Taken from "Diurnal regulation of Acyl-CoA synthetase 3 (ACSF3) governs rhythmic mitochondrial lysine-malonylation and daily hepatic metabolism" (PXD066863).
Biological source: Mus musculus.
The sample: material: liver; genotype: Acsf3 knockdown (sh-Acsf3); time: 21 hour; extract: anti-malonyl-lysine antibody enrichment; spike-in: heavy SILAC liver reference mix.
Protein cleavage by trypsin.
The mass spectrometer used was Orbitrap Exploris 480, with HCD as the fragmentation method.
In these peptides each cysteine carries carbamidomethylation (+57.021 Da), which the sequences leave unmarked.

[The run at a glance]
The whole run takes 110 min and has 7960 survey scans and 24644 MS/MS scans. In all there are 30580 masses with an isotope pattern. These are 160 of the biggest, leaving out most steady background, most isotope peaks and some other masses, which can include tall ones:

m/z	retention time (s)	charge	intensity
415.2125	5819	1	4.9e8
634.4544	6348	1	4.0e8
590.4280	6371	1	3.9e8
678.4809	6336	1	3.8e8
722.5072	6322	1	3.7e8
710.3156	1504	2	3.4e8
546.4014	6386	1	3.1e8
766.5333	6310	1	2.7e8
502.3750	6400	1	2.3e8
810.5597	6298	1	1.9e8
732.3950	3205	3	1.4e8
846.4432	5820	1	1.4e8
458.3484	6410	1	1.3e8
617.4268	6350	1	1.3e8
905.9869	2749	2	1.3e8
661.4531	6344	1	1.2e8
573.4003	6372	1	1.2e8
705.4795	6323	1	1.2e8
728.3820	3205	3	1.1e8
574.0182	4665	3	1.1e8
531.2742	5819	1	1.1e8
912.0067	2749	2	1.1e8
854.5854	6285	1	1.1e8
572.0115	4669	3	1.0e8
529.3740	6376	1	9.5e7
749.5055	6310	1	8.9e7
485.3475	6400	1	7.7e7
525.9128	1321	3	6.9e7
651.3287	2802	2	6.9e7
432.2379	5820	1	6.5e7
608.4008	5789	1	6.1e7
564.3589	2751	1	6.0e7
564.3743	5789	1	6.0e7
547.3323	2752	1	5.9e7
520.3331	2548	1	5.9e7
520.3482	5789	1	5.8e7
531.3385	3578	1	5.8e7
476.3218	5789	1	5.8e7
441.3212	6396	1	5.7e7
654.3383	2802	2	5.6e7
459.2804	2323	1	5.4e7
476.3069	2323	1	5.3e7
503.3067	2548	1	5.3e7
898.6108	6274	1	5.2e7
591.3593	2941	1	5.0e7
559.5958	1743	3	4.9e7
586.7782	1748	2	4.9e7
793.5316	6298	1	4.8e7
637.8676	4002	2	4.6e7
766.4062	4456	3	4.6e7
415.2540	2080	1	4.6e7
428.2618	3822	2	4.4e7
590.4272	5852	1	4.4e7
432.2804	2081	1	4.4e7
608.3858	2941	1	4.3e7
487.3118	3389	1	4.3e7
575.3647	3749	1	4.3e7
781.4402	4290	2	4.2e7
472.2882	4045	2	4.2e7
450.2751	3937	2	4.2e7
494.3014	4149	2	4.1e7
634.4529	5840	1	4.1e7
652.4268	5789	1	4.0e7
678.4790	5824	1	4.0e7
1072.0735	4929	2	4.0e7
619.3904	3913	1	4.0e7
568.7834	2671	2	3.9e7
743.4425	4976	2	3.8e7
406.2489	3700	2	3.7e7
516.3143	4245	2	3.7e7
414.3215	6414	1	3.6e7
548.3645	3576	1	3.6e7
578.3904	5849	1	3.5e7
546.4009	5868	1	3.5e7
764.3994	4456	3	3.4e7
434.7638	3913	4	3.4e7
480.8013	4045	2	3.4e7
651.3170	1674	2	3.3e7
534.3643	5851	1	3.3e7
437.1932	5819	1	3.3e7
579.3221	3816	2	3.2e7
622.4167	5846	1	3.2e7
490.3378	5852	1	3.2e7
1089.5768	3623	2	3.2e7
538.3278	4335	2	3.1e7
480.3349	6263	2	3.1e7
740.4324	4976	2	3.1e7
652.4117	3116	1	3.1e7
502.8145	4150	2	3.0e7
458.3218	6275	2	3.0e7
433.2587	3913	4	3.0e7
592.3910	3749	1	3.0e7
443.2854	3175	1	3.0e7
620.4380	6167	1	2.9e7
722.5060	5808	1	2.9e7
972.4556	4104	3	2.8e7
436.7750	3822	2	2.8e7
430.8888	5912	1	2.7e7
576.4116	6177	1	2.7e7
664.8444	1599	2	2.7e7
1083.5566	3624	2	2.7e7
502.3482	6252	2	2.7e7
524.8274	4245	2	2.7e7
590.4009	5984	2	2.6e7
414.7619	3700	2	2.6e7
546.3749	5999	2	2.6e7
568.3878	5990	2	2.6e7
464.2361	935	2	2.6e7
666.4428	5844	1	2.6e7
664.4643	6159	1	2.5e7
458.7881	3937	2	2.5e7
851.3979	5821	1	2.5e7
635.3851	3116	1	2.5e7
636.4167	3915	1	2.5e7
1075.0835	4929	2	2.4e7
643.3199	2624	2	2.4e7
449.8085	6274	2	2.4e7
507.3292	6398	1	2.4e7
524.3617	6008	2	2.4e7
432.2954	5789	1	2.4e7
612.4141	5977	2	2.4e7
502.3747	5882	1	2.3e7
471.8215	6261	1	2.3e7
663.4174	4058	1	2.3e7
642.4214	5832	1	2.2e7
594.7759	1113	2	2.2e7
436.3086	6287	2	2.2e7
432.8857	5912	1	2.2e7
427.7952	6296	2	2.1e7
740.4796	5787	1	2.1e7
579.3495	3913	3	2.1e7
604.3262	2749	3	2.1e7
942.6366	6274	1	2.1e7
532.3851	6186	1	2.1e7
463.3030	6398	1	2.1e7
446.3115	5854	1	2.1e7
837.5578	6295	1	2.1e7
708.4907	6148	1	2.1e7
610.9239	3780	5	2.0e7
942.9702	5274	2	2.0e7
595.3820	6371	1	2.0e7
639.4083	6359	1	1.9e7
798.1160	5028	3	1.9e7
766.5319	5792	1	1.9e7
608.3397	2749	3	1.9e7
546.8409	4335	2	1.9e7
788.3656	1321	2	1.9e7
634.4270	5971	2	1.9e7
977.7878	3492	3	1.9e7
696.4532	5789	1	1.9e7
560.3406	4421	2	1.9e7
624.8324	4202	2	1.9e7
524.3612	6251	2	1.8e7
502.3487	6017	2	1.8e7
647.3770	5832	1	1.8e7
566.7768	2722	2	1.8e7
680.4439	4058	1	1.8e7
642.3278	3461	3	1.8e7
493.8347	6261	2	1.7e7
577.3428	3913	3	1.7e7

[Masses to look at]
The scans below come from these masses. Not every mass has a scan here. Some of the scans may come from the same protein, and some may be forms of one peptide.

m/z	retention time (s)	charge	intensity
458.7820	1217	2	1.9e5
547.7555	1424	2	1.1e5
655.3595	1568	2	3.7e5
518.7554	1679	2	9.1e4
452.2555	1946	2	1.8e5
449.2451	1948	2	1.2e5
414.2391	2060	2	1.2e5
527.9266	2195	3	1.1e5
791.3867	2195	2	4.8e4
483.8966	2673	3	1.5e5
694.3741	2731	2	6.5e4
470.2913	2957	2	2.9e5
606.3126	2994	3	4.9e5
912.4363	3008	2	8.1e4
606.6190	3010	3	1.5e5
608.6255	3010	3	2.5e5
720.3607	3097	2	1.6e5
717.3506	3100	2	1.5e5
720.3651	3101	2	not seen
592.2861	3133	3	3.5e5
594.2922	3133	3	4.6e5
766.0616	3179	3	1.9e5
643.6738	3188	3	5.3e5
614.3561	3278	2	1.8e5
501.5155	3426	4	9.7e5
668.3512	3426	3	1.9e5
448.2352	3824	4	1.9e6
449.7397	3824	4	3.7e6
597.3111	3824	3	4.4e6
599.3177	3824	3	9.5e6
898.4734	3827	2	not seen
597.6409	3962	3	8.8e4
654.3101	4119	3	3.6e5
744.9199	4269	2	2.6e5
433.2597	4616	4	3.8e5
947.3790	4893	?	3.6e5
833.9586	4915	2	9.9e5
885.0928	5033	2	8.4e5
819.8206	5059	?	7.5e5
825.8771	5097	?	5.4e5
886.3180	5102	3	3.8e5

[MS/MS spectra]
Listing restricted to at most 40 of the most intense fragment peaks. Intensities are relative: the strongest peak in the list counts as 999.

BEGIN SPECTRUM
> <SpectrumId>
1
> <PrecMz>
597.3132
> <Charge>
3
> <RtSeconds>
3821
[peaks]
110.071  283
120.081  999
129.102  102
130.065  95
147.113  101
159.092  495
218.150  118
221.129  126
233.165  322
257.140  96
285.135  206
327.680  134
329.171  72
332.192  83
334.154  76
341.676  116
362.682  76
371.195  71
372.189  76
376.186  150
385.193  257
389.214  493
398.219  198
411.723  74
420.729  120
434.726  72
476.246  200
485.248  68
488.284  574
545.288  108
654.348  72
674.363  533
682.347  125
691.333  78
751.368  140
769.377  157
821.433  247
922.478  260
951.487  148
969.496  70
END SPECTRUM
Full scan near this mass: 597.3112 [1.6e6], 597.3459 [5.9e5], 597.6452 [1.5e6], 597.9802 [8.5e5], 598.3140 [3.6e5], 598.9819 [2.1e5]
Peptide call: FLHFHSVTFWVGNAK
ID confidence: confident
Protein: 4-hydroxyphenylpyruvate dioxygenase (Hpd, P49429)
Ions assigned: 110.071 imm. H, 120.081 imm. F, 129.102 y1-H2O, 147.113 y1, 159.092 imm. W, 218.150 y2, 233.165 a2, 257.140 internal HF-CO, 285.135 internal HF, 329.171 y6-NH3++, 332.192 y3, 334.154 internal FW, 341.676 b5++, 372.189 y4-NH3, 376.186 b6-H2O++, 385.193 b6++, 389.214 y4, 398.219 b3, 434.726 b7++, 476.246 b8-H2O++, 485.248 b8++, 488.284 y5, 545.288 b4, 654.348 a5, 674.363 y6, 682.347 b5, 751.368 b6-H2O, 769.377 b6, 821.433 y7, 922.478 y8, 951.487 b8-H2O, 969.496 b8

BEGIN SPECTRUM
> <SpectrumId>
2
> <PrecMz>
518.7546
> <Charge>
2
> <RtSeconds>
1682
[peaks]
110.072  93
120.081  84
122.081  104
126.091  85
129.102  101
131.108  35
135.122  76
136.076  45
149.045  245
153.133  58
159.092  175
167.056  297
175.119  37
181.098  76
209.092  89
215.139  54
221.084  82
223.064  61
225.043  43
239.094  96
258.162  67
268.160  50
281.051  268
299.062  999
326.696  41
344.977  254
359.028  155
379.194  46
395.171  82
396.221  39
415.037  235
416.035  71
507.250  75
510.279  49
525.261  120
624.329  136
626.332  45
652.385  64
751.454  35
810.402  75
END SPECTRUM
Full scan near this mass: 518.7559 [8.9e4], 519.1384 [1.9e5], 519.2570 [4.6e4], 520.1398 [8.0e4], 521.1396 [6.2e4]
Peptide call: EPWVEQDK[Label:13C(6)]
ID confidence: confident
Protein: 4-hydroxyphenylpyruvate dioxygenase (Hpd, P49429)
Ions assigned: 135.122 y1-H2O, 153.133 y1, 159.092 imm. W, 209.092 b2-H2O, 268.160 y2, 379.194 y3-NH3, 395.171 b3-H2O, 396.221 y3, 507.250 y4-H2O, 525.261 y4, 624.329 y5, 810.402 y6

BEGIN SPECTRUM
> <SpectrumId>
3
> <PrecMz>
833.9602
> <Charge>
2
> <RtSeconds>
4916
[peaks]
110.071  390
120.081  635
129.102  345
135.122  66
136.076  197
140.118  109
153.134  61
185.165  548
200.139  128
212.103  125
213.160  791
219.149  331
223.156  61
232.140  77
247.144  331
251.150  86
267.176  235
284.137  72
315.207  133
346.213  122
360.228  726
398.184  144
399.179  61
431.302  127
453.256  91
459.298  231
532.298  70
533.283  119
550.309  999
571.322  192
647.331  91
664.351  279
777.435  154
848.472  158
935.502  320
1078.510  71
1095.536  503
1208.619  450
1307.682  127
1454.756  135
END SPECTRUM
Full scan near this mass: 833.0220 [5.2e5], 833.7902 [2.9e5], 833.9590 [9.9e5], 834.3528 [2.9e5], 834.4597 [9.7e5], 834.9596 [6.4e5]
Peptide call: IVFVLCSALNPWNK[Label:13C(6)]
ID confidence: confident
Protein: 4-hydroxyphenylpyruvate dioxygenase (Hpd, P49429)
Ions assigned: 120.081 imm. F, 135.122 y1-H2O, 153.134 y1, 185.165 a2, 212.103 internal NP, 213.160 b2, 219.149 internal VF-CO, 247.144 internal VF, 267.176 y2, 284.137 internal PW, 346.213 internal VFV, 360.228 b3, 398.184 internal NPW, 431.302 a4, 453.256 y3, 459.298 b4, 532.298 y4-H2O, 533.283 y4-NH3, 550.309 y4, 647.331 y5-NH3, 664.351 y5, 777.435 y6, 848.472 y7, 935.502 y8, 1078.510 y9-NH3, 1095.536 y9, 1208.619 y10, 1307.682 y11, 1454.756 y12

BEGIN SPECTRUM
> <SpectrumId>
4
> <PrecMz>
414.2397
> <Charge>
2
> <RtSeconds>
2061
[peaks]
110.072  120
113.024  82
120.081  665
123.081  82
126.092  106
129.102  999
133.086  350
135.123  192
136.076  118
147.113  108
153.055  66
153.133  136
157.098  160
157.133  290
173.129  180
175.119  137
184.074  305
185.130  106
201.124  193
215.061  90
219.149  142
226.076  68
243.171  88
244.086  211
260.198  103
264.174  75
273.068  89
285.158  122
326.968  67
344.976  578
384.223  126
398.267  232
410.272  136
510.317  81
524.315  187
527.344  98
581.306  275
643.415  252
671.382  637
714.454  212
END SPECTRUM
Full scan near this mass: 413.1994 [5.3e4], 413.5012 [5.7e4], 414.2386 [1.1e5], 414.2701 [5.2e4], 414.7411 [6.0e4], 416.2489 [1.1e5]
Peptide call: GVFNSGLK[Label:13C(6)]
ID confidence: confident
Protein: Succinate--CoA ligase [GDP-forming] subunit beta, mitochondrial (Suclg2, Q9Z2I8)
Ions assigned: 120.081 imm. F, 129.102 a2, 135.123 y1-H2O, 153.133 y1, 157.098 b2, 410.272 y4, 524.315 y5, 671.382 y6

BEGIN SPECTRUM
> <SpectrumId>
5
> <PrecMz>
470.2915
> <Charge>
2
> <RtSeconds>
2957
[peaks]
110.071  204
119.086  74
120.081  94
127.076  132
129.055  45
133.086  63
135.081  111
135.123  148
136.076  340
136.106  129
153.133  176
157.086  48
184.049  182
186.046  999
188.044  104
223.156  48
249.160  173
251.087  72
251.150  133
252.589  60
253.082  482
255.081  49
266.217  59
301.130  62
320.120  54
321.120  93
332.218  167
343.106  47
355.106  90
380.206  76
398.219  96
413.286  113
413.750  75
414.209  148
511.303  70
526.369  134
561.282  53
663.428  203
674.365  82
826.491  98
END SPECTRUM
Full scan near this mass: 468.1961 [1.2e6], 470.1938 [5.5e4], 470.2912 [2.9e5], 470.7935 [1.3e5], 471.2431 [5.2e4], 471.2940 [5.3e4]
Peptide call: LYHLFLK[Label:13C(6)]
ID confidence: confident
Protein: Succinate--CoA ligase [GDP-forming] subunit beta, mitochondrial (Suclg2, Q9Z2I8)
Ions assigned: 110.071 imm. H, 120.081 imm. F, 135.123 y1-H2O, 136.076 imm. Y, 136.106 y1-NH3, 153.133 y1, 249.160 a2, 266.217 y2, 332.218 y5++, 398.219 internal HLF, 413.286 y3, 413.750 y6++, 414.209 b3, 511.303 internal HLFL, 526.369 y4, 561.282 internal YHLF, 663.428 y5, 674.365 b5, 826.491 y6

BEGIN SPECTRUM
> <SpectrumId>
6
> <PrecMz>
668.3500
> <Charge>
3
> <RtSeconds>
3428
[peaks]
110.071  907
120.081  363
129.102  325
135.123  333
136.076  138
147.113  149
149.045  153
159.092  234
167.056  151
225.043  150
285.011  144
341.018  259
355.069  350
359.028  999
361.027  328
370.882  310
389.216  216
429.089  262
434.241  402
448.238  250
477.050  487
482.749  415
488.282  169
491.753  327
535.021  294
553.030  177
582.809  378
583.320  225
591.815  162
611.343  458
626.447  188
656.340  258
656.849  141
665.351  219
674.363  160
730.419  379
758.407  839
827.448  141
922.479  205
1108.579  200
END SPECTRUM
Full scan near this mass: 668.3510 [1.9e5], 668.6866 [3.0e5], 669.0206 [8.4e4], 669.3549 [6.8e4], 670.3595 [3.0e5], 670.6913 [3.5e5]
Relative to scan 1, this peptide measures about 213.11 Da heavier. The peaks in common include that scan's y1, y4, y5, y6 and y8. Shifted by that mass, divided by the ion's charge: that scan's b3 to 611.343 (b5 here), b4 to 758.407 (b6 here), b5++ to 448.238 (b7++ here), b6++ to 491.753 (b8++ here), b8++ to 591.815 (b10++ here).
Peptide call: GRFLHFHSVTFWVGNAK
ID confidence: confident
Protein: 4-hydroxyphenylpyruvate dioxygenase (Hpd, P49429)
Ions assigned: 110.071 imm. H, 120.081 imm. F, 129.102 y1-H2O, 147.113 y1, 159.092 imm. W, 389.216 y4, 448.238 b7++, 482.749 b8-H2O++, 488.282 y5, 491.753 b8++, 582.809 b10-H2O++, 591.815 b10++, 611.343 b5, 656.340 b11-H2O++, 665.351 b11++, 674.363 y6, 730.419 a6, 758.407 b6, 922.479 y8, 1108.579 y10

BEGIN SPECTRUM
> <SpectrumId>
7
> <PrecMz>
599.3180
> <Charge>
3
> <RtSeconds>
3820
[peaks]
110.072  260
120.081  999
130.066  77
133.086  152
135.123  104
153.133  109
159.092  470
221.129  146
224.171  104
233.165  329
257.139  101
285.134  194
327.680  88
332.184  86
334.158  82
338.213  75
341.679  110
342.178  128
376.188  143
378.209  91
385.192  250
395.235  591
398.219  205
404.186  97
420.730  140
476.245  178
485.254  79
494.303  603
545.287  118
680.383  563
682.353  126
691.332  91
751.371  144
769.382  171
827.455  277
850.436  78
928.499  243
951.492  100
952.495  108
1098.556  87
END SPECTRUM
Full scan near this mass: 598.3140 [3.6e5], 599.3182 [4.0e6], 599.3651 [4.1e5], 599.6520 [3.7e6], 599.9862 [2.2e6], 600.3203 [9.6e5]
Relative to scan 1, this peptide measures about 6.01 Da heavier. The peaks in common include that scan's b3, b4, b5, b5++, b6, b6++ and b8++. Shifted by that mass: that scan's y1 to 153.133, y2 to 224.171, y3 to 338.213, y4 to 395.235, y5 to 494.303.
Peptide call: FLHFHSVTFWVGNAK[Label:13C(6)]
ID confidence: confident
Protein: 4-hydroxyphenylpyruvate dioxygenase (Hpd, P49429)
Ions assigned: 110.072 imm. H, 120.081 imm. F, 135.123 y1-H2O, 153.133 y1, 159.092 imm. W, 224.171 y2, 233.165 a2, 257.139 internal HF-CO, 285.134 internal HF, 332.184 y6-NH3++, 334.158 internal FW, 338.213 y3, 341.679 b5++, 342.178 internal VGNA, 376.188 b6-H2O++, 378.209 y4-NH3, 385.192 b6++, 395.235 y4, 398.219 b3, 476.245 b8-H2O++, 485.254 b8++, 494.303 y5, 545.287 b4, 680.383 y6, 682.353 b5, 751.371 b6-H2O, 769.382 b6, 827.455 y7, 850.436 b7-H2O, 928.499 y8, 951.492 b8-H2O, 952.495 b8-H2O M+1, 1098.556 b9-H2O

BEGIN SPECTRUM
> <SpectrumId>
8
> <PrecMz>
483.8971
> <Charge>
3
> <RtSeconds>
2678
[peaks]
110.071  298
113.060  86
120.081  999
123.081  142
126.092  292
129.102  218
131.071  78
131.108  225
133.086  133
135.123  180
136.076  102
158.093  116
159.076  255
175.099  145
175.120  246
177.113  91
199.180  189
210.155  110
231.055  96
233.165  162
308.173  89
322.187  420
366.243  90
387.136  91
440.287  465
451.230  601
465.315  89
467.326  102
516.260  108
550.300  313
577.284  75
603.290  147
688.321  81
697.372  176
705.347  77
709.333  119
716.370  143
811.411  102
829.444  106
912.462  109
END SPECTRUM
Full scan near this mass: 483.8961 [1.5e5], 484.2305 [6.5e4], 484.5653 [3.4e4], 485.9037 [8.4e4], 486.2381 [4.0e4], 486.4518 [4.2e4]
Peptide call: DAK[Malonyl]HTNFVEFR
ID confidence: confident
Protein: AP-2 complex subunit sigma (Ap2s1, P62743)
Ions assigned: 110.071 imm. H, 120.081 imm. F, 158.093 y1-NH3, 159.076 a2, 175.120 y1, 322.187 y2, 451.230 y3, 516.260 y8-H2O++, 550.300 y4, 697.372 y5, 811.411 y6, 912.462 y7

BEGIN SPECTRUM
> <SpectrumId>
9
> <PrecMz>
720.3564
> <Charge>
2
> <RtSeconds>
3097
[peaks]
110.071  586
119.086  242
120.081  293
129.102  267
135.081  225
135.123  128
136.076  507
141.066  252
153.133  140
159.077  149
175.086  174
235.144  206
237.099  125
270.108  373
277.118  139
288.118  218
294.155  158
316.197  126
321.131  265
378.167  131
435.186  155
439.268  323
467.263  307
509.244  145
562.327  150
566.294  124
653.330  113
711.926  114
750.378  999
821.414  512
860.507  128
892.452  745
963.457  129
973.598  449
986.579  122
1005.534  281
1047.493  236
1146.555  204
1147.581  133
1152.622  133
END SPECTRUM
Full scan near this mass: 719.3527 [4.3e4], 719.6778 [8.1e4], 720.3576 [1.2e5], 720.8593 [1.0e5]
Peptide call: GTEFLAAPSSYYK[Label:13C(6)]
ID confidence: probable
Protein: 4-hydroxyphenylpyruvate dioxygenase (Hpd, P49429)
Ions assigned: 120.081 imm. F, 135.123 y1-H2O, 136.076 imm. Y, 141.066 b2-H2O, 153.133 y1, 159.077 b2, 270.108 b3-H2O, 277.118 internal EF, 288.118 b3, 316.197 y2, 378.167 internal TEF, 435.186 b4, 566.294 y4, 653.330 y5, 750.378 y6, 821.414 y7, 892.452 y8, 1005.534 y9, 1152.622 y10

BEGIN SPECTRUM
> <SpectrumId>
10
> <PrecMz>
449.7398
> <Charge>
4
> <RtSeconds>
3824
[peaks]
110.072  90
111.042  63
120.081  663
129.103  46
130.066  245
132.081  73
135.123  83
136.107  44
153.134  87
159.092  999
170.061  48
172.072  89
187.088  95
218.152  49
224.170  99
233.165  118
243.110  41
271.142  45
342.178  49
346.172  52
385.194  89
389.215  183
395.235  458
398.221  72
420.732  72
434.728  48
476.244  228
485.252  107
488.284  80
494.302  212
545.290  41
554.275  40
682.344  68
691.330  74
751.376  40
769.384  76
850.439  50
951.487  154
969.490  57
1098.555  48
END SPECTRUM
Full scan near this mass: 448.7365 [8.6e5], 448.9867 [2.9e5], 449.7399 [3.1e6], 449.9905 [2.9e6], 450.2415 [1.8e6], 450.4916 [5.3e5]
The same neutral mass as scan 7, at another charge and at about the same time. Recurring here: that scan's b5, b6, b6++, b8++, y1, y2, y4 and y5.
Peptide call: FLHFHSVTFWVGNAK[Label:13C(6)]
ID confidence: confident
Protein: 4-hydroxyphenylpyruvate dioxygenase (Hpd, P49429)
Ions assigned: 110.072 imm. H, 120.081 imm. F, 135.123 y1-H2O, 136.107 y1-NH3, 153.134 y1, 159.092 imm. W, 172.072 internal GN, 224.170 y2, 233.165 a2, 243.110 internal GNA, 271.142 internal VGN, 342.178 internal VGNA, 385.194 b6++, 395.235 y4, 398.221 b3, 434.728 b7++, 476.244 b8-H2O++, 485.252 b8++, 494.302 y5, 545.290 b4, 682.344 b5, 751.376 b6-H2O, 769.384 b6, 850.439 b7-H2O, 951.487 b8-H2O, 969.490 b8, 1098.555 b9-H2O

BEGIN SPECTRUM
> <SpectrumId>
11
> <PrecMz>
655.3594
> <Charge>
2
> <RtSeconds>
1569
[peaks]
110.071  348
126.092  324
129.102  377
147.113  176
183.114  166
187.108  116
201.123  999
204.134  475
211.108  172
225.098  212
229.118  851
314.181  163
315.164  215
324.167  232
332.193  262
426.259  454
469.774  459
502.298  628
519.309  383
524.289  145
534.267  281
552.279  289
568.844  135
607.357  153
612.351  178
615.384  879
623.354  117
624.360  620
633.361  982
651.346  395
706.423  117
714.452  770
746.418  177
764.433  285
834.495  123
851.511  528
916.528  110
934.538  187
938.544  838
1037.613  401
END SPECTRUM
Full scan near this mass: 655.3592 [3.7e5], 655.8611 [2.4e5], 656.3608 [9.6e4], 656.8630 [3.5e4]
Peptide call: EVVSHVIK[Malonyl]QGK
ID confidence: confident
Protein: 4-hydroxyphenylpyruvate dioxygenase (Hpd, P49429)
Ions assigned: 110.071 imm. H, 129.102 y1-H2O, 147.113 y1, 187.108 y2-NH3, 201.123 a2, 204.134 y2, 211.108 b2-H2O, 229.118 b2, 314.181 y3-H2O, 315.164 y3-NH3, 324.167 internal VSH, 332.193 y3, 534.267 b5-H2O, 552.279 b5, 623.354 a6, 651.346 b6, 746.418 b7-H2O, 764.433 b7

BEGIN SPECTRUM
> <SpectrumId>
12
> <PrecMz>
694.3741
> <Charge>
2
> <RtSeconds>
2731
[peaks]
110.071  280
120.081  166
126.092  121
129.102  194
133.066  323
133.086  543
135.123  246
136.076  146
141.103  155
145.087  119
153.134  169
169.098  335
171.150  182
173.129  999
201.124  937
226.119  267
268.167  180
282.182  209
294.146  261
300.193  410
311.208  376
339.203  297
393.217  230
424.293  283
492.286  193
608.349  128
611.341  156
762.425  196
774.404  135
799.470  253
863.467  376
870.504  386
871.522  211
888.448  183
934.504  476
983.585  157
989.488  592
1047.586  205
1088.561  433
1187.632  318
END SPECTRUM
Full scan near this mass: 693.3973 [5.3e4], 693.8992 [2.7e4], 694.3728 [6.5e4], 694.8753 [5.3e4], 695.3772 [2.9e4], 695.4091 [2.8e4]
Peptide call: SIVVTNYEESIK[Label:13C(6)]
ID confidence: confident
Protein: 4-hydroxyphenylpyruvate dioxygenase (Hpd, P49429)
Ions assigned: 135.123 y1-H2O, 136.076 imm. Y, 153.134 y1, 173.129 a2, 201.124 b2, 282.182 b3-H2O, 300.193 b3, 611.341 y5, 774.404 y6, 888.448 y7, 989.488 y8, 1088.561 y9, 1187.632 y10

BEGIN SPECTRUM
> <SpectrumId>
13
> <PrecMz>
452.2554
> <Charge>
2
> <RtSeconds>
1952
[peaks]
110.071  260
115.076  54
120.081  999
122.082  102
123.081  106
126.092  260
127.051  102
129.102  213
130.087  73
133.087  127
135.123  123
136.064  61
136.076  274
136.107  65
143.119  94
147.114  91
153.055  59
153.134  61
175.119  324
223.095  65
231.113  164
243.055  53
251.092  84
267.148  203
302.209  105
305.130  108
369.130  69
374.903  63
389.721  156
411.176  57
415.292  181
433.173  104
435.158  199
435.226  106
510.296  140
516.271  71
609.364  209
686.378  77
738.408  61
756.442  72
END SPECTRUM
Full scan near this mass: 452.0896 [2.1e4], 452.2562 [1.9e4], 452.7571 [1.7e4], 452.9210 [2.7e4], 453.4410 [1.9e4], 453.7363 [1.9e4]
Peptide call: FFVANTAK[Label:13C(6)]
ID confidence: probable
Protein: Succinate--CoA ligase [GDP-forming] subunit beta, mitochondrial (Suclg2, Q9Z2I8)
Ions assigned: 120.081 imm. F, 135.123 y1-H2O, 136.107 y1-NH3, 153.134 y1, 267.148 a2, 510.296 y5, 609.364 y6, 756.442 y7

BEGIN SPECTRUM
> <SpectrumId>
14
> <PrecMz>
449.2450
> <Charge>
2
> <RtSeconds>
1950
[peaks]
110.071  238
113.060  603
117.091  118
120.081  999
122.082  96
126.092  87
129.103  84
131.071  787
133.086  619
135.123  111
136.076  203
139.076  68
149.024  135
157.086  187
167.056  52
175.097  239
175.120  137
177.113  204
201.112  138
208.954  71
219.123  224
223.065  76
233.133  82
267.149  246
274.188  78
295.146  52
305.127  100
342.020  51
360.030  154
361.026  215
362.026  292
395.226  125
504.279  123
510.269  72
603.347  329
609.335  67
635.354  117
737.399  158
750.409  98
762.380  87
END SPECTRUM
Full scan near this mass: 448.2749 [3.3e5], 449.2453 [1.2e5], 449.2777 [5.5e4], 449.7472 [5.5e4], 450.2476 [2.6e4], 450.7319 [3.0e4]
Relative to scan 13, the neutral mass is about 6.02 Da lighter. Moved by the same mass: scan 13's y5 to 504.279, y6 to 603.347, y7 to 750.409.
Peptide call: FFVANTAK
ID confidence: probable
Protein: Succinate--CoA ligase [GDP-forming] subunit beta, mitochondrial (Suclg2, Q9Z2I8)
Ions assigned: 120.081 imm. F, 129.103 y1-H2O, 267.149 a2, 295.146 b2, 504.279 y5, 603.347 y6, 750.409 y7

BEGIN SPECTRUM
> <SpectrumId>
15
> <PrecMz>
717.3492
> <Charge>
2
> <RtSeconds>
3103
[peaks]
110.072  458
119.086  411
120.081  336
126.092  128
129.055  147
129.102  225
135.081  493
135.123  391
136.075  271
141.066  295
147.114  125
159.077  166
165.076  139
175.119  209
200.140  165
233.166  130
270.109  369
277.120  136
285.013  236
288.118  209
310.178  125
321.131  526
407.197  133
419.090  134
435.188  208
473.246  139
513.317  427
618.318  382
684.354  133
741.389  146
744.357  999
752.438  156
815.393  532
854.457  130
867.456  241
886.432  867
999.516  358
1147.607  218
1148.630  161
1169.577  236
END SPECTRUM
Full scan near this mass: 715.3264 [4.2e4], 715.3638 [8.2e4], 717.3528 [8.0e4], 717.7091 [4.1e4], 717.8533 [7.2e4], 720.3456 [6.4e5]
Compared with scan 9, the neutral mass is about 6.01 Da lighter. The peaks in common include scan 9's b2, b3 and b4. Moved by the same mass: scan 9's y1 to 147.114, y2 to 310.178, y6 to 744.357, y7 to 815.393, y8 to 886.432.
Peptide call: GTEFLAAPSSYYK
ID confidence: confident
Protein: 4-hydroxyphenylpyruvate dioxygenase (Hpd, P49429)
Ions assigned: 120.081 imm. F, 129.102 y1-H2O, 136.075 imm. Y, 141.066 b2-H2O, 147.114 y1, 159.077 b2, 270.109 b3-H2O, 277.120 internal EF, 288.118 b3, 310.178 y2, 435.188 b4, 473.246 y3, 744.357 y6, 815.393 y7, 886.432 y8, 999.516 y9

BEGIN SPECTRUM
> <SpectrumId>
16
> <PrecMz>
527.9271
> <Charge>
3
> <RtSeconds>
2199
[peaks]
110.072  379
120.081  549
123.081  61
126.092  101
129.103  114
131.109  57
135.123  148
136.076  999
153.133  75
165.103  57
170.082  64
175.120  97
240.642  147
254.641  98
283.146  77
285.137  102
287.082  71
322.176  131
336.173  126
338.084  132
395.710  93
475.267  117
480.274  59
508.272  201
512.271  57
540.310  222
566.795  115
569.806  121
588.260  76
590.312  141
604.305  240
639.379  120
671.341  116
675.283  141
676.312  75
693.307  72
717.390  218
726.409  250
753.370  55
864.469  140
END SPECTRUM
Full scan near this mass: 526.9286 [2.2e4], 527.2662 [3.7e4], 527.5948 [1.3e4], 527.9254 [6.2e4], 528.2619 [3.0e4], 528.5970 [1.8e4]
Peptide call: HFGYTSYSVSNSVK[Label:13C(6)]
ID confidence: probable
Protein: Cathepsin B (Ctsb, P10605)
Ions assigned: 110.072 imm. H, 120.081 imm. F, 135.123 y1-H2O, 136.076 imm. Y, 153.133 y1, 285.137 b2, 540.310 y5, 588.260 b5-H2O, 639.379 y6, 693.307 b6, 726.409 y7

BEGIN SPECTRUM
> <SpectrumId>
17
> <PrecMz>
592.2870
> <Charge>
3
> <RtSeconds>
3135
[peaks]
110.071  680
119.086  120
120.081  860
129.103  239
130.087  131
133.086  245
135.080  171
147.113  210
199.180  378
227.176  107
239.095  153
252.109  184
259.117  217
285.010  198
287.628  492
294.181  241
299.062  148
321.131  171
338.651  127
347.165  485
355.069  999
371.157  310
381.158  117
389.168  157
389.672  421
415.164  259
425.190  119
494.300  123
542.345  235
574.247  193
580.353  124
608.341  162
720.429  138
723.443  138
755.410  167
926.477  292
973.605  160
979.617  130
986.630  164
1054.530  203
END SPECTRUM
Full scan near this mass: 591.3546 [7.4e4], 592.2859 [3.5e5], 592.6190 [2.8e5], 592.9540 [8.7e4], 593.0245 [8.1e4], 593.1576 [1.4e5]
Peptide call: HNHQGFGAGNFNSLFK
ID confidence: confident
Protein: 4-hydroxyphenylpyruvate dioxygenase (Hpd, P49429)
Ions assigned: 110.071 imm. H, 120.081 imm. F, 129.103 y1-H2O, 130.087 y1-NH3, 147.113 y1, 252.109 b2, 259.117 b4++, 287.628 b5++, 294.181 y2, 371.157 b3-H2O, 381.158 b7-NH3++, 389.168 b3, 389.672 b7++, 425.190 b8++, 494.300 y4, 574.247 b5, 608.341 y5, 755.410 y6, 926.477 y8, 1054.530 y10

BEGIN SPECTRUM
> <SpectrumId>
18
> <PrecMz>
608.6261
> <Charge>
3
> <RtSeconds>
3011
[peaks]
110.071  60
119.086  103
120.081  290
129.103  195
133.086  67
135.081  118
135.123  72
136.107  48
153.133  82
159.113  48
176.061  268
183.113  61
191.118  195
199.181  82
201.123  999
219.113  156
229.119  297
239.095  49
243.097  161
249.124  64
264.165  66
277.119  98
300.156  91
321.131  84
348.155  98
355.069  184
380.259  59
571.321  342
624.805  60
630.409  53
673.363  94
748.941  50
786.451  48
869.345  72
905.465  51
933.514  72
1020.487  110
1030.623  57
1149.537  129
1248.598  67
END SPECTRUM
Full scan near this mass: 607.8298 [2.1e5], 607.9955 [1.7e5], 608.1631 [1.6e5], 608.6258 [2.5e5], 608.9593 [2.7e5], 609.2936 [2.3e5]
Peptide call: DIAFEVEDCDHIVQK[Label:13C(6)]
ID confidence: confident
Protein: 4-hydroxyphenylpyruvate dioxygenase (Hpd, P49429)
Ions assigned: 110.071 imm. H, 120.081 imm. F, 135.123 y1-H2O, 136.107 y1-NH3, 153.133 y1, 191.118 internal AF-CO, 201.123 a2, 219.113 internal AF, 229.119 b2, 249.124 internal FE-CO, 264.165 y2-NH3, 277.119 internal FE, 300.156 b3, 348.155 internal AFE, 380.259 y3, 624.805 y10++, 630.409 y5, 905.465 y7, 1020.487 y8, 1149.537 y9, 1248.598 y10

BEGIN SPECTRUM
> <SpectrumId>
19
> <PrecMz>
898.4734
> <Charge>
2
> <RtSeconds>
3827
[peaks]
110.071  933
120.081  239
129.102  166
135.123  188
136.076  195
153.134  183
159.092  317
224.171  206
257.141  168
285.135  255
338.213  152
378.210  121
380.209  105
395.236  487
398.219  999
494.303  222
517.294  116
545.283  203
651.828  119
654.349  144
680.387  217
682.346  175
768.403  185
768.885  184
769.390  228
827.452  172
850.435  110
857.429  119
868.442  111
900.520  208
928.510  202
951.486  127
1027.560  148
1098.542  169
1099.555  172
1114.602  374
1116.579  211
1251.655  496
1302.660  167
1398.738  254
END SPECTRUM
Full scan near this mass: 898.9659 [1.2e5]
Same neutral mass as scan 7, at another charge and at about the same time. Recurring here: that scan's y1, y2, y3, y4, y5, y6, y7 and y8.
Peptide call: FLHFHSVTFWVGNAK[Label:13C(6)]
ID confidence: confident
Protein: 4-hydroxyphenylpyruvate dioxygenase (Hpd, P49429)
Ions assigned: 110.071 imm. H, 120.081 imm. F, 135.123 y1-H2O, 153.134 y1, 159.092 imm. W, 224.171 y2, 257.141 internal HF-CO, 285.135 internal HF, 338.213 y3, 378.210 y4-NH3, 380.209 b3-H2O, 395.236 y4, 398.219 b3, 494.303 y5, 517.294 a4, 545.283 b4, 651.828 b10++, 654.349 a5, 680.387 y6, 682.346 b5, 768.403 y13++, 769.390 b6, 827.452 y7, 850.435 b7-H2O, 868.442 b7, 928.510 y8, 951.486 b8-H2O, 1027.560 y9, 1098.542 b9-H2O, 1114.602 y10, 1116.579 b9, 1251.655 y11, 1302.660 b10, 1398.738 y12

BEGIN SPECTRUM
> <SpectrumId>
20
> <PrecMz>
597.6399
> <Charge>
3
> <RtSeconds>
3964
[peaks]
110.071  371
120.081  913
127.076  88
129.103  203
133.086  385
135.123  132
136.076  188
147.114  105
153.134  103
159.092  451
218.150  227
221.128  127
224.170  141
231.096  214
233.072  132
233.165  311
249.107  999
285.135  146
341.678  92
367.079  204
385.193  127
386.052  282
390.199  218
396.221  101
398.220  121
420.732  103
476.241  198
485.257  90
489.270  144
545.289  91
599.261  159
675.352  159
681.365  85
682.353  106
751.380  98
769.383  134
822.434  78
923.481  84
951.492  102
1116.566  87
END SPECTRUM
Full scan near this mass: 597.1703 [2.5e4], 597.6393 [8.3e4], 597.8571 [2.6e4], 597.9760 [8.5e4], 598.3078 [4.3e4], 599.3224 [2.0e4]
Relative to scan 1, the neutral mass is about 0.98 Da heavier. Shared peaks include that scan's b4, b5, b5++, b6, b6++, b8++, y1 and y2. Moved by the same mass: scan 1's y4 to 390.199, y5 to 489.270, y6 to 675.352.
Peptide call: FLHFHSVTFWVGN[Deamidated]AK
ID confidence: probable
Protein: 4-hydroxyphenylpyruvate dioxygenase (Hpd, P49429)
Ions assigned: 110.071 imm. H, 120.081 imm. F, 129.103 y1-H2O, 147.114 y1, 159.092 imm. W, 218.150 y2, 233.165 a2, 285.135 internal HF, 341.678 b5++, 385.193 b6++, 390.199 y4, 398.220 b3, 476.241 b8-H2O++, 485.257 b8++, 489.270 y5, 545.289 b4, 675.352 y6, 682.353 b5, 751.380 b6-H2O, 769.383 b6, 822.434 y14++, 923.481 y8, 951.492 b8-H2O, 1116.566 b9

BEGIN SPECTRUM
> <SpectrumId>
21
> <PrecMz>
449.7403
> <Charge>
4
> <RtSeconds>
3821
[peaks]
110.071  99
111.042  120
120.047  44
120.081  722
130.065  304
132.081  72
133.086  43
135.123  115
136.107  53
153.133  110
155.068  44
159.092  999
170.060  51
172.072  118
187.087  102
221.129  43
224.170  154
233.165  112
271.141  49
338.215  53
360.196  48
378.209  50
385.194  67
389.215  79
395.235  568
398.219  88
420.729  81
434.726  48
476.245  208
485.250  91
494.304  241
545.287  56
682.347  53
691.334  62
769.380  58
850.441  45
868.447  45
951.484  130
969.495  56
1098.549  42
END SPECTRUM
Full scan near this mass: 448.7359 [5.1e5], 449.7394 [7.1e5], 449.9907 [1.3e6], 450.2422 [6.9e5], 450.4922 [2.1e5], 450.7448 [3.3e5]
Same neutral mass as scan 7, in a different charge state and at about the same time. The peaks in common include scan 7's b6, b6++, b8++, y1, y2, y3, y4 and y5.
Peptide call: FLHFHSVTFWVGNAK[Label:13C(6)]
ID confidence: confident
Protein: 4-hydroxyphenylpyruvate dioxygenase (Hpd, P49429)
Ions assigned: 110.071 imm. H, 120.081 imm. F, 135.123 y1-H2O, 136.107 y1-NH3, 153.133 y1, 159.092 imm. W, 172.072 internal GN, 224.170 y2, 233.165 a2, 271.141 internal VGN, 338.215 y3, 378.209 y4-NH3, 385.194 b6++, 395.235 y4, 398.219 b3, 434.726 b7++, 476.245 b8-H2O++, 485.250 b8++, 494.304 y5, 545.287 b4, 682.347 b5, 769.380 b6, 850.441 b7-H2O, 868.447 b7, 951.484 b8-H2O, 969.495 b8, 1098.549 b9-H2O

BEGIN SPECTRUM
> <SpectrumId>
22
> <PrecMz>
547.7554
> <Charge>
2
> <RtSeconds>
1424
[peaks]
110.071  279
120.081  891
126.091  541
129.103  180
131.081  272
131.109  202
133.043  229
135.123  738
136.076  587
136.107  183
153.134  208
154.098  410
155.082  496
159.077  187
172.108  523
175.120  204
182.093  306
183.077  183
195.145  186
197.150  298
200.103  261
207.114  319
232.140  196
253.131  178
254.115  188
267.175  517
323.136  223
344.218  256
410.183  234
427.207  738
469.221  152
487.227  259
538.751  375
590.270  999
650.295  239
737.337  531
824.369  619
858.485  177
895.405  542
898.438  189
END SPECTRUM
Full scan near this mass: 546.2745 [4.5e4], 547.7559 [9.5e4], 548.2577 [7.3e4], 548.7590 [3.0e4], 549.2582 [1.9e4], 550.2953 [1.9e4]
Peptide call: QAASFYCNK[Label:13C(6)]
ID confidence: confident
Protein: 4-hydroxyphenylpyruvate dioxygenase (Hpd, P49429)
Ions assigned: 120.081 imm. F, 131.081 internal AS-CO, 133.043 imm. C(cam), 135.123 y1-H2O, 136.076 imm. Y, 136.107 y1-NH3, 153.134 y1, 159.077 internal AS, 172.108 a2, 182.093 b2-H2O, 183.077 b2-NH3, 200.103 b2, 253.131 b3-H2O, 254.115 b3-NH3, 267.175 y2, 410.183 y3-NH3, 427.207 y3, 487.227 b5-H2O, 538.751 prec-H2O++, 590.270 y4, 650.295 b6-H2O, 737.337 y5, 824.369 y6, 895.405 y7

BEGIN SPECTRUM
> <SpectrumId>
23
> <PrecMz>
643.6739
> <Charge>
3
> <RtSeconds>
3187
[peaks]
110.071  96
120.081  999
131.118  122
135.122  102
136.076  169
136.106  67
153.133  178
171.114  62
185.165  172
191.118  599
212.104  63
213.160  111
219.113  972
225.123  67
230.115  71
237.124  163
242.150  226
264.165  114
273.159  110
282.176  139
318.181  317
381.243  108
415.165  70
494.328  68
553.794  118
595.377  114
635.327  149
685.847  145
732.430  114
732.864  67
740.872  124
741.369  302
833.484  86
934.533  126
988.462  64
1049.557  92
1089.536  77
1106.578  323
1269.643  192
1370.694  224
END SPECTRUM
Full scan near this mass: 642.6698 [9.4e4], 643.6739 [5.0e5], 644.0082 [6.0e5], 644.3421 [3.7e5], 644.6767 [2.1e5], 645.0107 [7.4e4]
Peptide call: FAVLQTYGDTTHTLVEK[Label:13C(6)]
ID confidence: confident
Protein: 4-hydroxyphenylpyruvate dioxygenase (Hpd, P49429)
Ions assigned: 110.071 imm. H, 120.081 imm. F, 135.122 y1-H2O, 136.076 imm. Y, 136.106 y1-NH3, 153.133 y1, 171.114 internal AV, 185.165 internal VL-CO, 191.118 a2, 212.104 internal QT-H2O, 213.160 internal VL, 219.113 b2, 230.115 internal QT, 242.150 internal LQ, 264.165 y2-H2O, 282.176 y2, 318.181 b3, 381.243 y3, 494.328 y4, 553.794 y10++, 595.377 y5, 635.327 y11++, 685.847 y12++, 732.430 y6, 740.872 y13-H2O++, 741.369 y13-NH3++, 833.484 y7, 934.533 y8, 1049.557 y9, 1106.578 y10, 1269.643 y11, 1370.694 y12

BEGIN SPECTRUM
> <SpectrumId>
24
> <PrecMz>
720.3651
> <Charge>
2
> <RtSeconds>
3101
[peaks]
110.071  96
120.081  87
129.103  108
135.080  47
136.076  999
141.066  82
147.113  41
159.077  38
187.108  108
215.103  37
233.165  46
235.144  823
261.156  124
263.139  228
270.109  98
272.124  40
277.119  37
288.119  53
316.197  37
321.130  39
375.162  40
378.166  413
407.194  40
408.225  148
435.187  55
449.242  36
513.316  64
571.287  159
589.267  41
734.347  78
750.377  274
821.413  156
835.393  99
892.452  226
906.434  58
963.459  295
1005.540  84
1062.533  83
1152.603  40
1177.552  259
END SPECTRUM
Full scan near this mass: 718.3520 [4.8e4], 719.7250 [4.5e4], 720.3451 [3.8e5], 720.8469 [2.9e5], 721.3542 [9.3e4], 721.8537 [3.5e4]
Same precursor as scan 9 and at about the same time. The peaks in common include scan 9's b3, b4, y2, y6, y7, y8, y9 and y10.
Peptide call: GTEFLAAPSSYYK[Label:13C(6)]
ID confidence: confident
Protein: 4-hydroxyphenylpyruvate dioxygenase (Hpd, P49429)
Ions assigned: 120.081 imm. F, 136.076 imm. Y, 141.066 b2-H2O, 159.077 b2, 270.109 b3-H2O, 272.124 internal PSS, 288.119 b3, 316.197 y2, 378.166 internal TEF, 407.194 a4, 435.187 b4, 750.377 y6, 821.413 y7, 892.452 y8, 1005.540 y9, 1152.603 y10

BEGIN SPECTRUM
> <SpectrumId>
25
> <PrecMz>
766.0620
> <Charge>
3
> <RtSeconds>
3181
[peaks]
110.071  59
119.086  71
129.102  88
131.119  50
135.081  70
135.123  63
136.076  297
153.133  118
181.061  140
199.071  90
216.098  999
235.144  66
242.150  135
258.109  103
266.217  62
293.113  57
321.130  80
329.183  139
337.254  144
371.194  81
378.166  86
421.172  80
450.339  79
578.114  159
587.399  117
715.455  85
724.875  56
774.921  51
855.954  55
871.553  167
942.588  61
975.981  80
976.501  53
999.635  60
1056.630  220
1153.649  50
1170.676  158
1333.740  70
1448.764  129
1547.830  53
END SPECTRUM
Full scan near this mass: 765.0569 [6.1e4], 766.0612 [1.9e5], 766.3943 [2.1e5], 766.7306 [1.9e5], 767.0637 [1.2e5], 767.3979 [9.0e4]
Peptide call: SQIQEYVDYNGGAGVQHIALK[Label:13C(6)]
ID confidence: confident
Protein: 4-hydroxyphenylpyruvate dioxygenase (Hpd, P49429)
Ions assigned: 110.071 imm. H, 135.123 y1-H2O, 136.076 imm. Y, 153.133 y1, 199.071 b2-NH3, 216.098 b2, 242.150 internal QI, 258.109 internal QE, 266.217 y2, 293.113 internal EY, 329.183 b3, 337.254 y3, 371.194 internal IQE, 378.166 internal YVD, 421.172 internal QEY, 450.339 y4, 587.399 y5, 715.455 y6, 855.954 y16++, 871.553 y8, 942.588 y9, 975.981 y18-NH3++, 1056.630 y11, 1153.649 y12-NH3, 1170.676 y12, 1333.740 y13, 1448.764 y14, 1547.830 y15

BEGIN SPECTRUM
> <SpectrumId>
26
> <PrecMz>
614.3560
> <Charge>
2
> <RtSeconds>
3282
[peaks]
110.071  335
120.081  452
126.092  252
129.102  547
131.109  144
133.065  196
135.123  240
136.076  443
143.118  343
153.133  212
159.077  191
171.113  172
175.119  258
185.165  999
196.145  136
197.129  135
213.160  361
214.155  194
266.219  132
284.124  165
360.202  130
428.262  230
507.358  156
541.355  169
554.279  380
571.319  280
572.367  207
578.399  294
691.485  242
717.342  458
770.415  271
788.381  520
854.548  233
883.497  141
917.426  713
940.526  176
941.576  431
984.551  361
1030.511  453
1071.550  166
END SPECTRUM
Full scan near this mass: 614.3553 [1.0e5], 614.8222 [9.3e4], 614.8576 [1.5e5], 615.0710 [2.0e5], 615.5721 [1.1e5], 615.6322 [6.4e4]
Peptide call: TGQSYLAAGLLK[Label:13C(6)]
ID confidence: confident
Protein: Peroxisomal trans-2-enoyl-CoA reductase (Pecr, Q99MZ7)
Ions assigned: 135.123 y1-H2O, 136.076 imm. Y, 153.133 y1, 159.077 b2, 266.219 y2, 507.358 y5, 578.399 y6, 691.485 y7, 854.548 y8, 941.576 y9

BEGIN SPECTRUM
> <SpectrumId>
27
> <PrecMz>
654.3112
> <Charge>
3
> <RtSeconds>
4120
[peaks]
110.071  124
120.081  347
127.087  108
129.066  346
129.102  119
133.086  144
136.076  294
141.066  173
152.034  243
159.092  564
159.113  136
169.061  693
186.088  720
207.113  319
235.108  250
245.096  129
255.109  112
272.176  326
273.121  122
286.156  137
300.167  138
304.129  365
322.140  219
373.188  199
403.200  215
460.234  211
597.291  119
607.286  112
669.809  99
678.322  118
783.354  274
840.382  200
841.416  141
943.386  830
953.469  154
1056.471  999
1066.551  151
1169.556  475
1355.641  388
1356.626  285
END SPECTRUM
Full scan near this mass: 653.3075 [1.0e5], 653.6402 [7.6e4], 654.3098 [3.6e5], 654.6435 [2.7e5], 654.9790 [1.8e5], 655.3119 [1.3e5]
Peptide call: GQSFSVWIICEGHCFK[Label:13C(6)]
ID confidence: confident
Protein: Galectin-9 (Lgals9, O08573)
Ions assigned: 110.071 imm. H, 120.081 imm. F, 159.092 imm. W, 169.061 b2-NH3, 186.088 b2, 207.113 internal SF-CO, 235.108 internal SF, 255.109 b3-H2O, 273.121 b3, 286.156 internal VW, 304.129 internal SFS-H2O, 322.140 internal SFS, 373.188 internal SVW, 460.234 y3, 597.291 y4, 669.809 y10-NH3++, 678.322 y10++, 783.354 y6, 943.386 y7, 1056.471 y8, 1169.556 y9, 1355.641 y10

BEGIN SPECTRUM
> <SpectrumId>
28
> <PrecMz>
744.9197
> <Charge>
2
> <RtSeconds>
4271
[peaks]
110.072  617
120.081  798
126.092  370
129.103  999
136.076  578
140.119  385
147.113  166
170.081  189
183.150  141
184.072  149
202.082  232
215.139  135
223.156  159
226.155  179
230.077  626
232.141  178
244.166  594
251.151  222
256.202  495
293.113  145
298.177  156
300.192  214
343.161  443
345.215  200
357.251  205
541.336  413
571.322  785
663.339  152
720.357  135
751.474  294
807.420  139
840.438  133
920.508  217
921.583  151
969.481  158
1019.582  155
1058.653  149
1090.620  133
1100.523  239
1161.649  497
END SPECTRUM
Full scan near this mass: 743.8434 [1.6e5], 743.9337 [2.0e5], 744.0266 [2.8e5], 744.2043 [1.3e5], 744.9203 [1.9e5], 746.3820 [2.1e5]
Peptide call: K[Malonyl]IAAVLTDSFPLK
ID confidence: probable
Also possible: K[Malonyl]IAAVLTDSFLPK (unlikely)
The peaks leave doubt about the order of one residue pair.
Protein: Alpha-tocopherol transfer protein (Ttpa, Q8BWP5)
Ions assigned (top candidate): 120.081 imm. F, 129.103 y1-H2O, 147.113 y1, 300.192 a2, 357.251 y3, 807.420 y7, 920.508 y8, 1019.582 y9, 1090.620 y10, 1161.649 y11

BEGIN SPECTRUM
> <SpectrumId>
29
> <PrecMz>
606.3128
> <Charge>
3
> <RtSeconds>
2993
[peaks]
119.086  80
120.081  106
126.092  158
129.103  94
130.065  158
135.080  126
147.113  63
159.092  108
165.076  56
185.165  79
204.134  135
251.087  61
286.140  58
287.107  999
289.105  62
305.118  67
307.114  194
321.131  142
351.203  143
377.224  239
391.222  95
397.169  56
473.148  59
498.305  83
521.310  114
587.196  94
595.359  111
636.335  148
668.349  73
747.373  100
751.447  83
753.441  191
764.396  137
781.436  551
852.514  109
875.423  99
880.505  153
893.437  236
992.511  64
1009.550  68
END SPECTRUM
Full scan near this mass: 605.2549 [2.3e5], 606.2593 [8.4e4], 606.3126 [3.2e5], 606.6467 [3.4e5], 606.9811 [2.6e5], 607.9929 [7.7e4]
Peptide call: IVREPWVEQDK[Malonyl]FGK
ID confidence: confident
Protein: 4-hydroxyphenylpyruvate dioxygenase (Hpd, P49429)
Ions assigned: 120.081 imm. F, 129.103 y1-H2O, 147.113 y1, 159.092 imm. W, 185.165 a2, 204.134 y2, 351.203 y3, 391.222 b6++, 498.305 b4, 595.359 b5, 753.441 a6, 781.436 b6, 852.514 a7, 880.505 b7, 1009.550 b8

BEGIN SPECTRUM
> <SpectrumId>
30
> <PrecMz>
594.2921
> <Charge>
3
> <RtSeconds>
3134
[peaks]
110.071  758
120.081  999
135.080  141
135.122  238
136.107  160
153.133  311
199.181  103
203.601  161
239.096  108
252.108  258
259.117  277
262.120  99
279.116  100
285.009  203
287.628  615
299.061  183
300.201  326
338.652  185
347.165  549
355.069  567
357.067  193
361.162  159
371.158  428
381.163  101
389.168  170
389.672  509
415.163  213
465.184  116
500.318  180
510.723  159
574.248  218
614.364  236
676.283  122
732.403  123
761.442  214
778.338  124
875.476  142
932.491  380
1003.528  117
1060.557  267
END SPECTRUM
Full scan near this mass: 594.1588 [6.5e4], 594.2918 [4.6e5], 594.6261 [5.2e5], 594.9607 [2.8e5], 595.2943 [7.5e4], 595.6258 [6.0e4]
Compared with scan 17, the neutral mass is about 6.02 Da heavier. Recurring here: scan 17's b2, b3, b4++, b5, b5++ and b7++. Shifted by that mass: that scan's y1 to 153.133, y2 to 300.201, y4 to 500.318, y5 to 614.364, y8 to 932.491.
Peptide call: HNHQGFGAGNFNSLFK[Label:13C(6)]
ID confidence: confident
Protein: 4-hydroxyphenylpyruvate dioxygenase (Hpd, P49429)
Ions assigned: 110.071 imm. H, 120.081 imm. F, 135.122 y1-H2O, 136.107 y1-NH3, 153.133 y1, 252.108 b2, 259.117 b4++, 262.120 internal NF, 279.116 b5-NH3++, 287.628 b5++, 300.201 y2, 361.162 b6++, 371.158 b3-H2O, 381.163 b7-NH3++, 389.168 b3, 389.672 b7++, 500.318 y4, 510.723 b10++, 574.248 b5, 614.364 y5, 676.283 b13-NH3++, 778.338 b7, 875.476 y7, 932.491 y8, 1003.528 y9, 1060.557 y10

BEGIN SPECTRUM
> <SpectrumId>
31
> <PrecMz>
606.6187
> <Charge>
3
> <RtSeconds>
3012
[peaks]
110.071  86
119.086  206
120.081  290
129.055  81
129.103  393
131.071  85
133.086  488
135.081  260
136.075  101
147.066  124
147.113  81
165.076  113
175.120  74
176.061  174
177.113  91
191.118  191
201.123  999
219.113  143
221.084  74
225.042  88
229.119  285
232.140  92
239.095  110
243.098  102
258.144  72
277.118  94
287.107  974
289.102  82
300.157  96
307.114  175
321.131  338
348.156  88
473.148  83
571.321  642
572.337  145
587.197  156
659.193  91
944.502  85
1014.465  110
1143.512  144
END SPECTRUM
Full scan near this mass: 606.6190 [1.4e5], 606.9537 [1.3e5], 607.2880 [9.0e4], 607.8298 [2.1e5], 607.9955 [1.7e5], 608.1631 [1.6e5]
Compared with scan 18, this peptide measures about 6.02 Da lighter. Recurring here: scan 18's b2 and b3. Shifted by that mass: that scan's y1 to 147.113, y8 to 1014.465, y9 to 1143.512.
Peptide call: DIAFEVEDCDHIVQK
ID confidence: probable
Protein: 4-hydroxyphenylpyruvate dioxygenase (Hpd, P49429)
Ions assigned: 110.071 imm. H, 120.081 imm. F, 129.103 y1-H2O, 147.113 y1, 201.123 a2, 229.119 b2, 258.144 y2-NH3, 300.157 b3, 348.156 internal AFE, 1014.465 y8, 1143.512 y9

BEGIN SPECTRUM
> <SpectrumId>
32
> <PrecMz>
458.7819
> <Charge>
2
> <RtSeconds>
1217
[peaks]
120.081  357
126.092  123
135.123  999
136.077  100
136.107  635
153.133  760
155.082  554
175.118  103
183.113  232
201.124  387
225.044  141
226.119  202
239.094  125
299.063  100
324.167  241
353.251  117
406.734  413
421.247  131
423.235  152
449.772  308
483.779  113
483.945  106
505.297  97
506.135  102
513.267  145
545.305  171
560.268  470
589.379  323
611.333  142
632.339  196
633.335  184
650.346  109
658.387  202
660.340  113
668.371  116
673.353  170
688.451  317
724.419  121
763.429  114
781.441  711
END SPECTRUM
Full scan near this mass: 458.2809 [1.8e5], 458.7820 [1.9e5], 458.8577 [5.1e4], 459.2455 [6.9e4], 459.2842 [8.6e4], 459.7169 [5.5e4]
Peptide call: EVVSHVIK[Label:13C(6)]
ID confidence: likely
Protein: 4-hydroxyphenylpyruvate dioxygenase (Hpd, P49429), if the peptide is right
Ions assigned: 135.123 y1-H2O, 136.107 y1-NH3, 153.133 y1, 201.124 a2, 324.167 internal VSH, 423.235 internal VVSH, 449.772 prec-H2O++, 589.379 y5, 633.335 b6-H2O, 688.451 y6

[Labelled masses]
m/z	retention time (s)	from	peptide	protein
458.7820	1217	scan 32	EVVSHVIK[Label:13C(6)] (uncertain)	Hpd, if the peptide is right
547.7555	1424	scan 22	QAASFYCNK[Label:13C(6)]	Hpd
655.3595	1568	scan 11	EVVSHVIK[Malonyl]QGK	Hpd
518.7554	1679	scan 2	EPWVEQDK[Label:13C(6)]	Hpd
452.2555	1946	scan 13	FFVANTAK[Label:13C(6)]	Suclg2
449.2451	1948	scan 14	FFVANTAK	Suclg2
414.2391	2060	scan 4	GVFNSGLK[Label:13C(6)]	Suclg2
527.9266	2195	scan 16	HFGYTSYSVSNSVK[Label:13C(6)]	Ctsb
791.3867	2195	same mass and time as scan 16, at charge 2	HFGYTSYSVSNSVK[Label:13C(6)]	Ctsb
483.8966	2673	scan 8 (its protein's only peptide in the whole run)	DAK[Malonyl]HTNFVEFR	Ap2s1 (rests on one peptide)
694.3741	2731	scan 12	SIVVTNYEESIK[Label:13C(6)]	Hpd
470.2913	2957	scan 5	LYHLFLK[Label:13C(6)]	Suclg2
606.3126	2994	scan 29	IVREPWVEQDK[Malonyl]FGK	Hpd
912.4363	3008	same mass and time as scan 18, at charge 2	DIAFEVEDCDHIVQK[Label:13C(6)]	Hpd
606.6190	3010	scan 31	DIAFEVEDCDHIVQK	Hpd
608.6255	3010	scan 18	DIAFEVEDCDHIVQK[Label:13C(6)]	Hpd
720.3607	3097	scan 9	GTEFLAAPSSYYK[Label:13C(6)]	Hpd
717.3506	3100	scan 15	GTEFLAAPSSYYK	Hpd
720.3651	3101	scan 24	GTEFLAAPSSYYK[Label:13C(6)]	Hpd
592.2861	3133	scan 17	HNHQGFGAGNFNSLFK	Hpd
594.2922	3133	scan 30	HNHQGFGAGNFNSLFK[Label:13C(6)]	Hpd
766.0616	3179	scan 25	SQIQEYVDYNGGAGVQHIALK[Label:13C(6)]	Hpd
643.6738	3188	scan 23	FAVLQTYGDTTHTLVEK[Label:13C(6)]	Hpd
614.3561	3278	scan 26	TGQSYLAAGLLK[Label:13C(6)]	Pecr
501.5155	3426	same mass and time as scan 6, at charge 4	GRFLHFHSVTFWVGNAK	Hpd
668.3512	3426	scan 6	GRFLHFHSVTFWVGNAK	Hpd
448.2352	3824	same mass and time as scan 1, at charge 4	FLHFHSVTFWVGNAK	Hpd
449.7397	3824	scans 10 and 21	FLHFHSVTFWVGNAK[Label:13C(6)]	Hpd
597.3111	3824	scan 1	FLHFHSVTFWVGNAK	Hpd
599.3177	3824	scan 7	FLHFHSVTFWVGNAK[Label:13C(6)]	Hpd
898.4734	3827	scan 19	FLHFHSVTFWVGNAK[Label:13C(6)]	Hpd
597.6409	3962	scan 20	FLHFHSVTFWVGN[Deamidated]AK	Hpd
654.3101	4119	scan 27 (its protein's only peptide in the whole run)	GQSFSVWIICEGHCFK[Label:13C(6)]	Lgals9 (rests on one peptide)
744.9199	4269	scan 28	K[Malonyl]IAAVLTDSFPLK	Ttpa
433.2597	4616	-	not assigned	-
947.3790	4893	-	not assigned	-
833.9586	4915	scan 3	IVFVLCSALNPWNK[Label:13C(6)]	Hpd
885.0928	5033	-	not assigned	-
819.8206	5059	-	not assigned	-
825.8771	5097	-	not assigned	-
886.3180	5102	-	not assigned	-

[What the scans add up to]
- Scans 1, 2, 3, 6, 7, 9, 10, 11, 12, 15, 17, 18, 19, 20, 21, 22, 23, 24, 25, 29, 30 and 31: 13 peptides of 4-hydroxyphenylpyruvate dioxygenase (Hpd, P49429). These scans cover residues 14-39, 56-80, 95-109, 117-130, 133-149, 226-237, 250-270, 285-297 and 354-369 of its 393 residues. Scan 32 may belong here too.
- Scans 4, 5, 13 and 14: 3 peptides of Succinate--CoA ligase [GDP-forming] subunit beta, mitochondrial (Suclg2, Q9Z2I8). These scans cover residues 60-67, 95-102 and 229-235 of its 433 residues.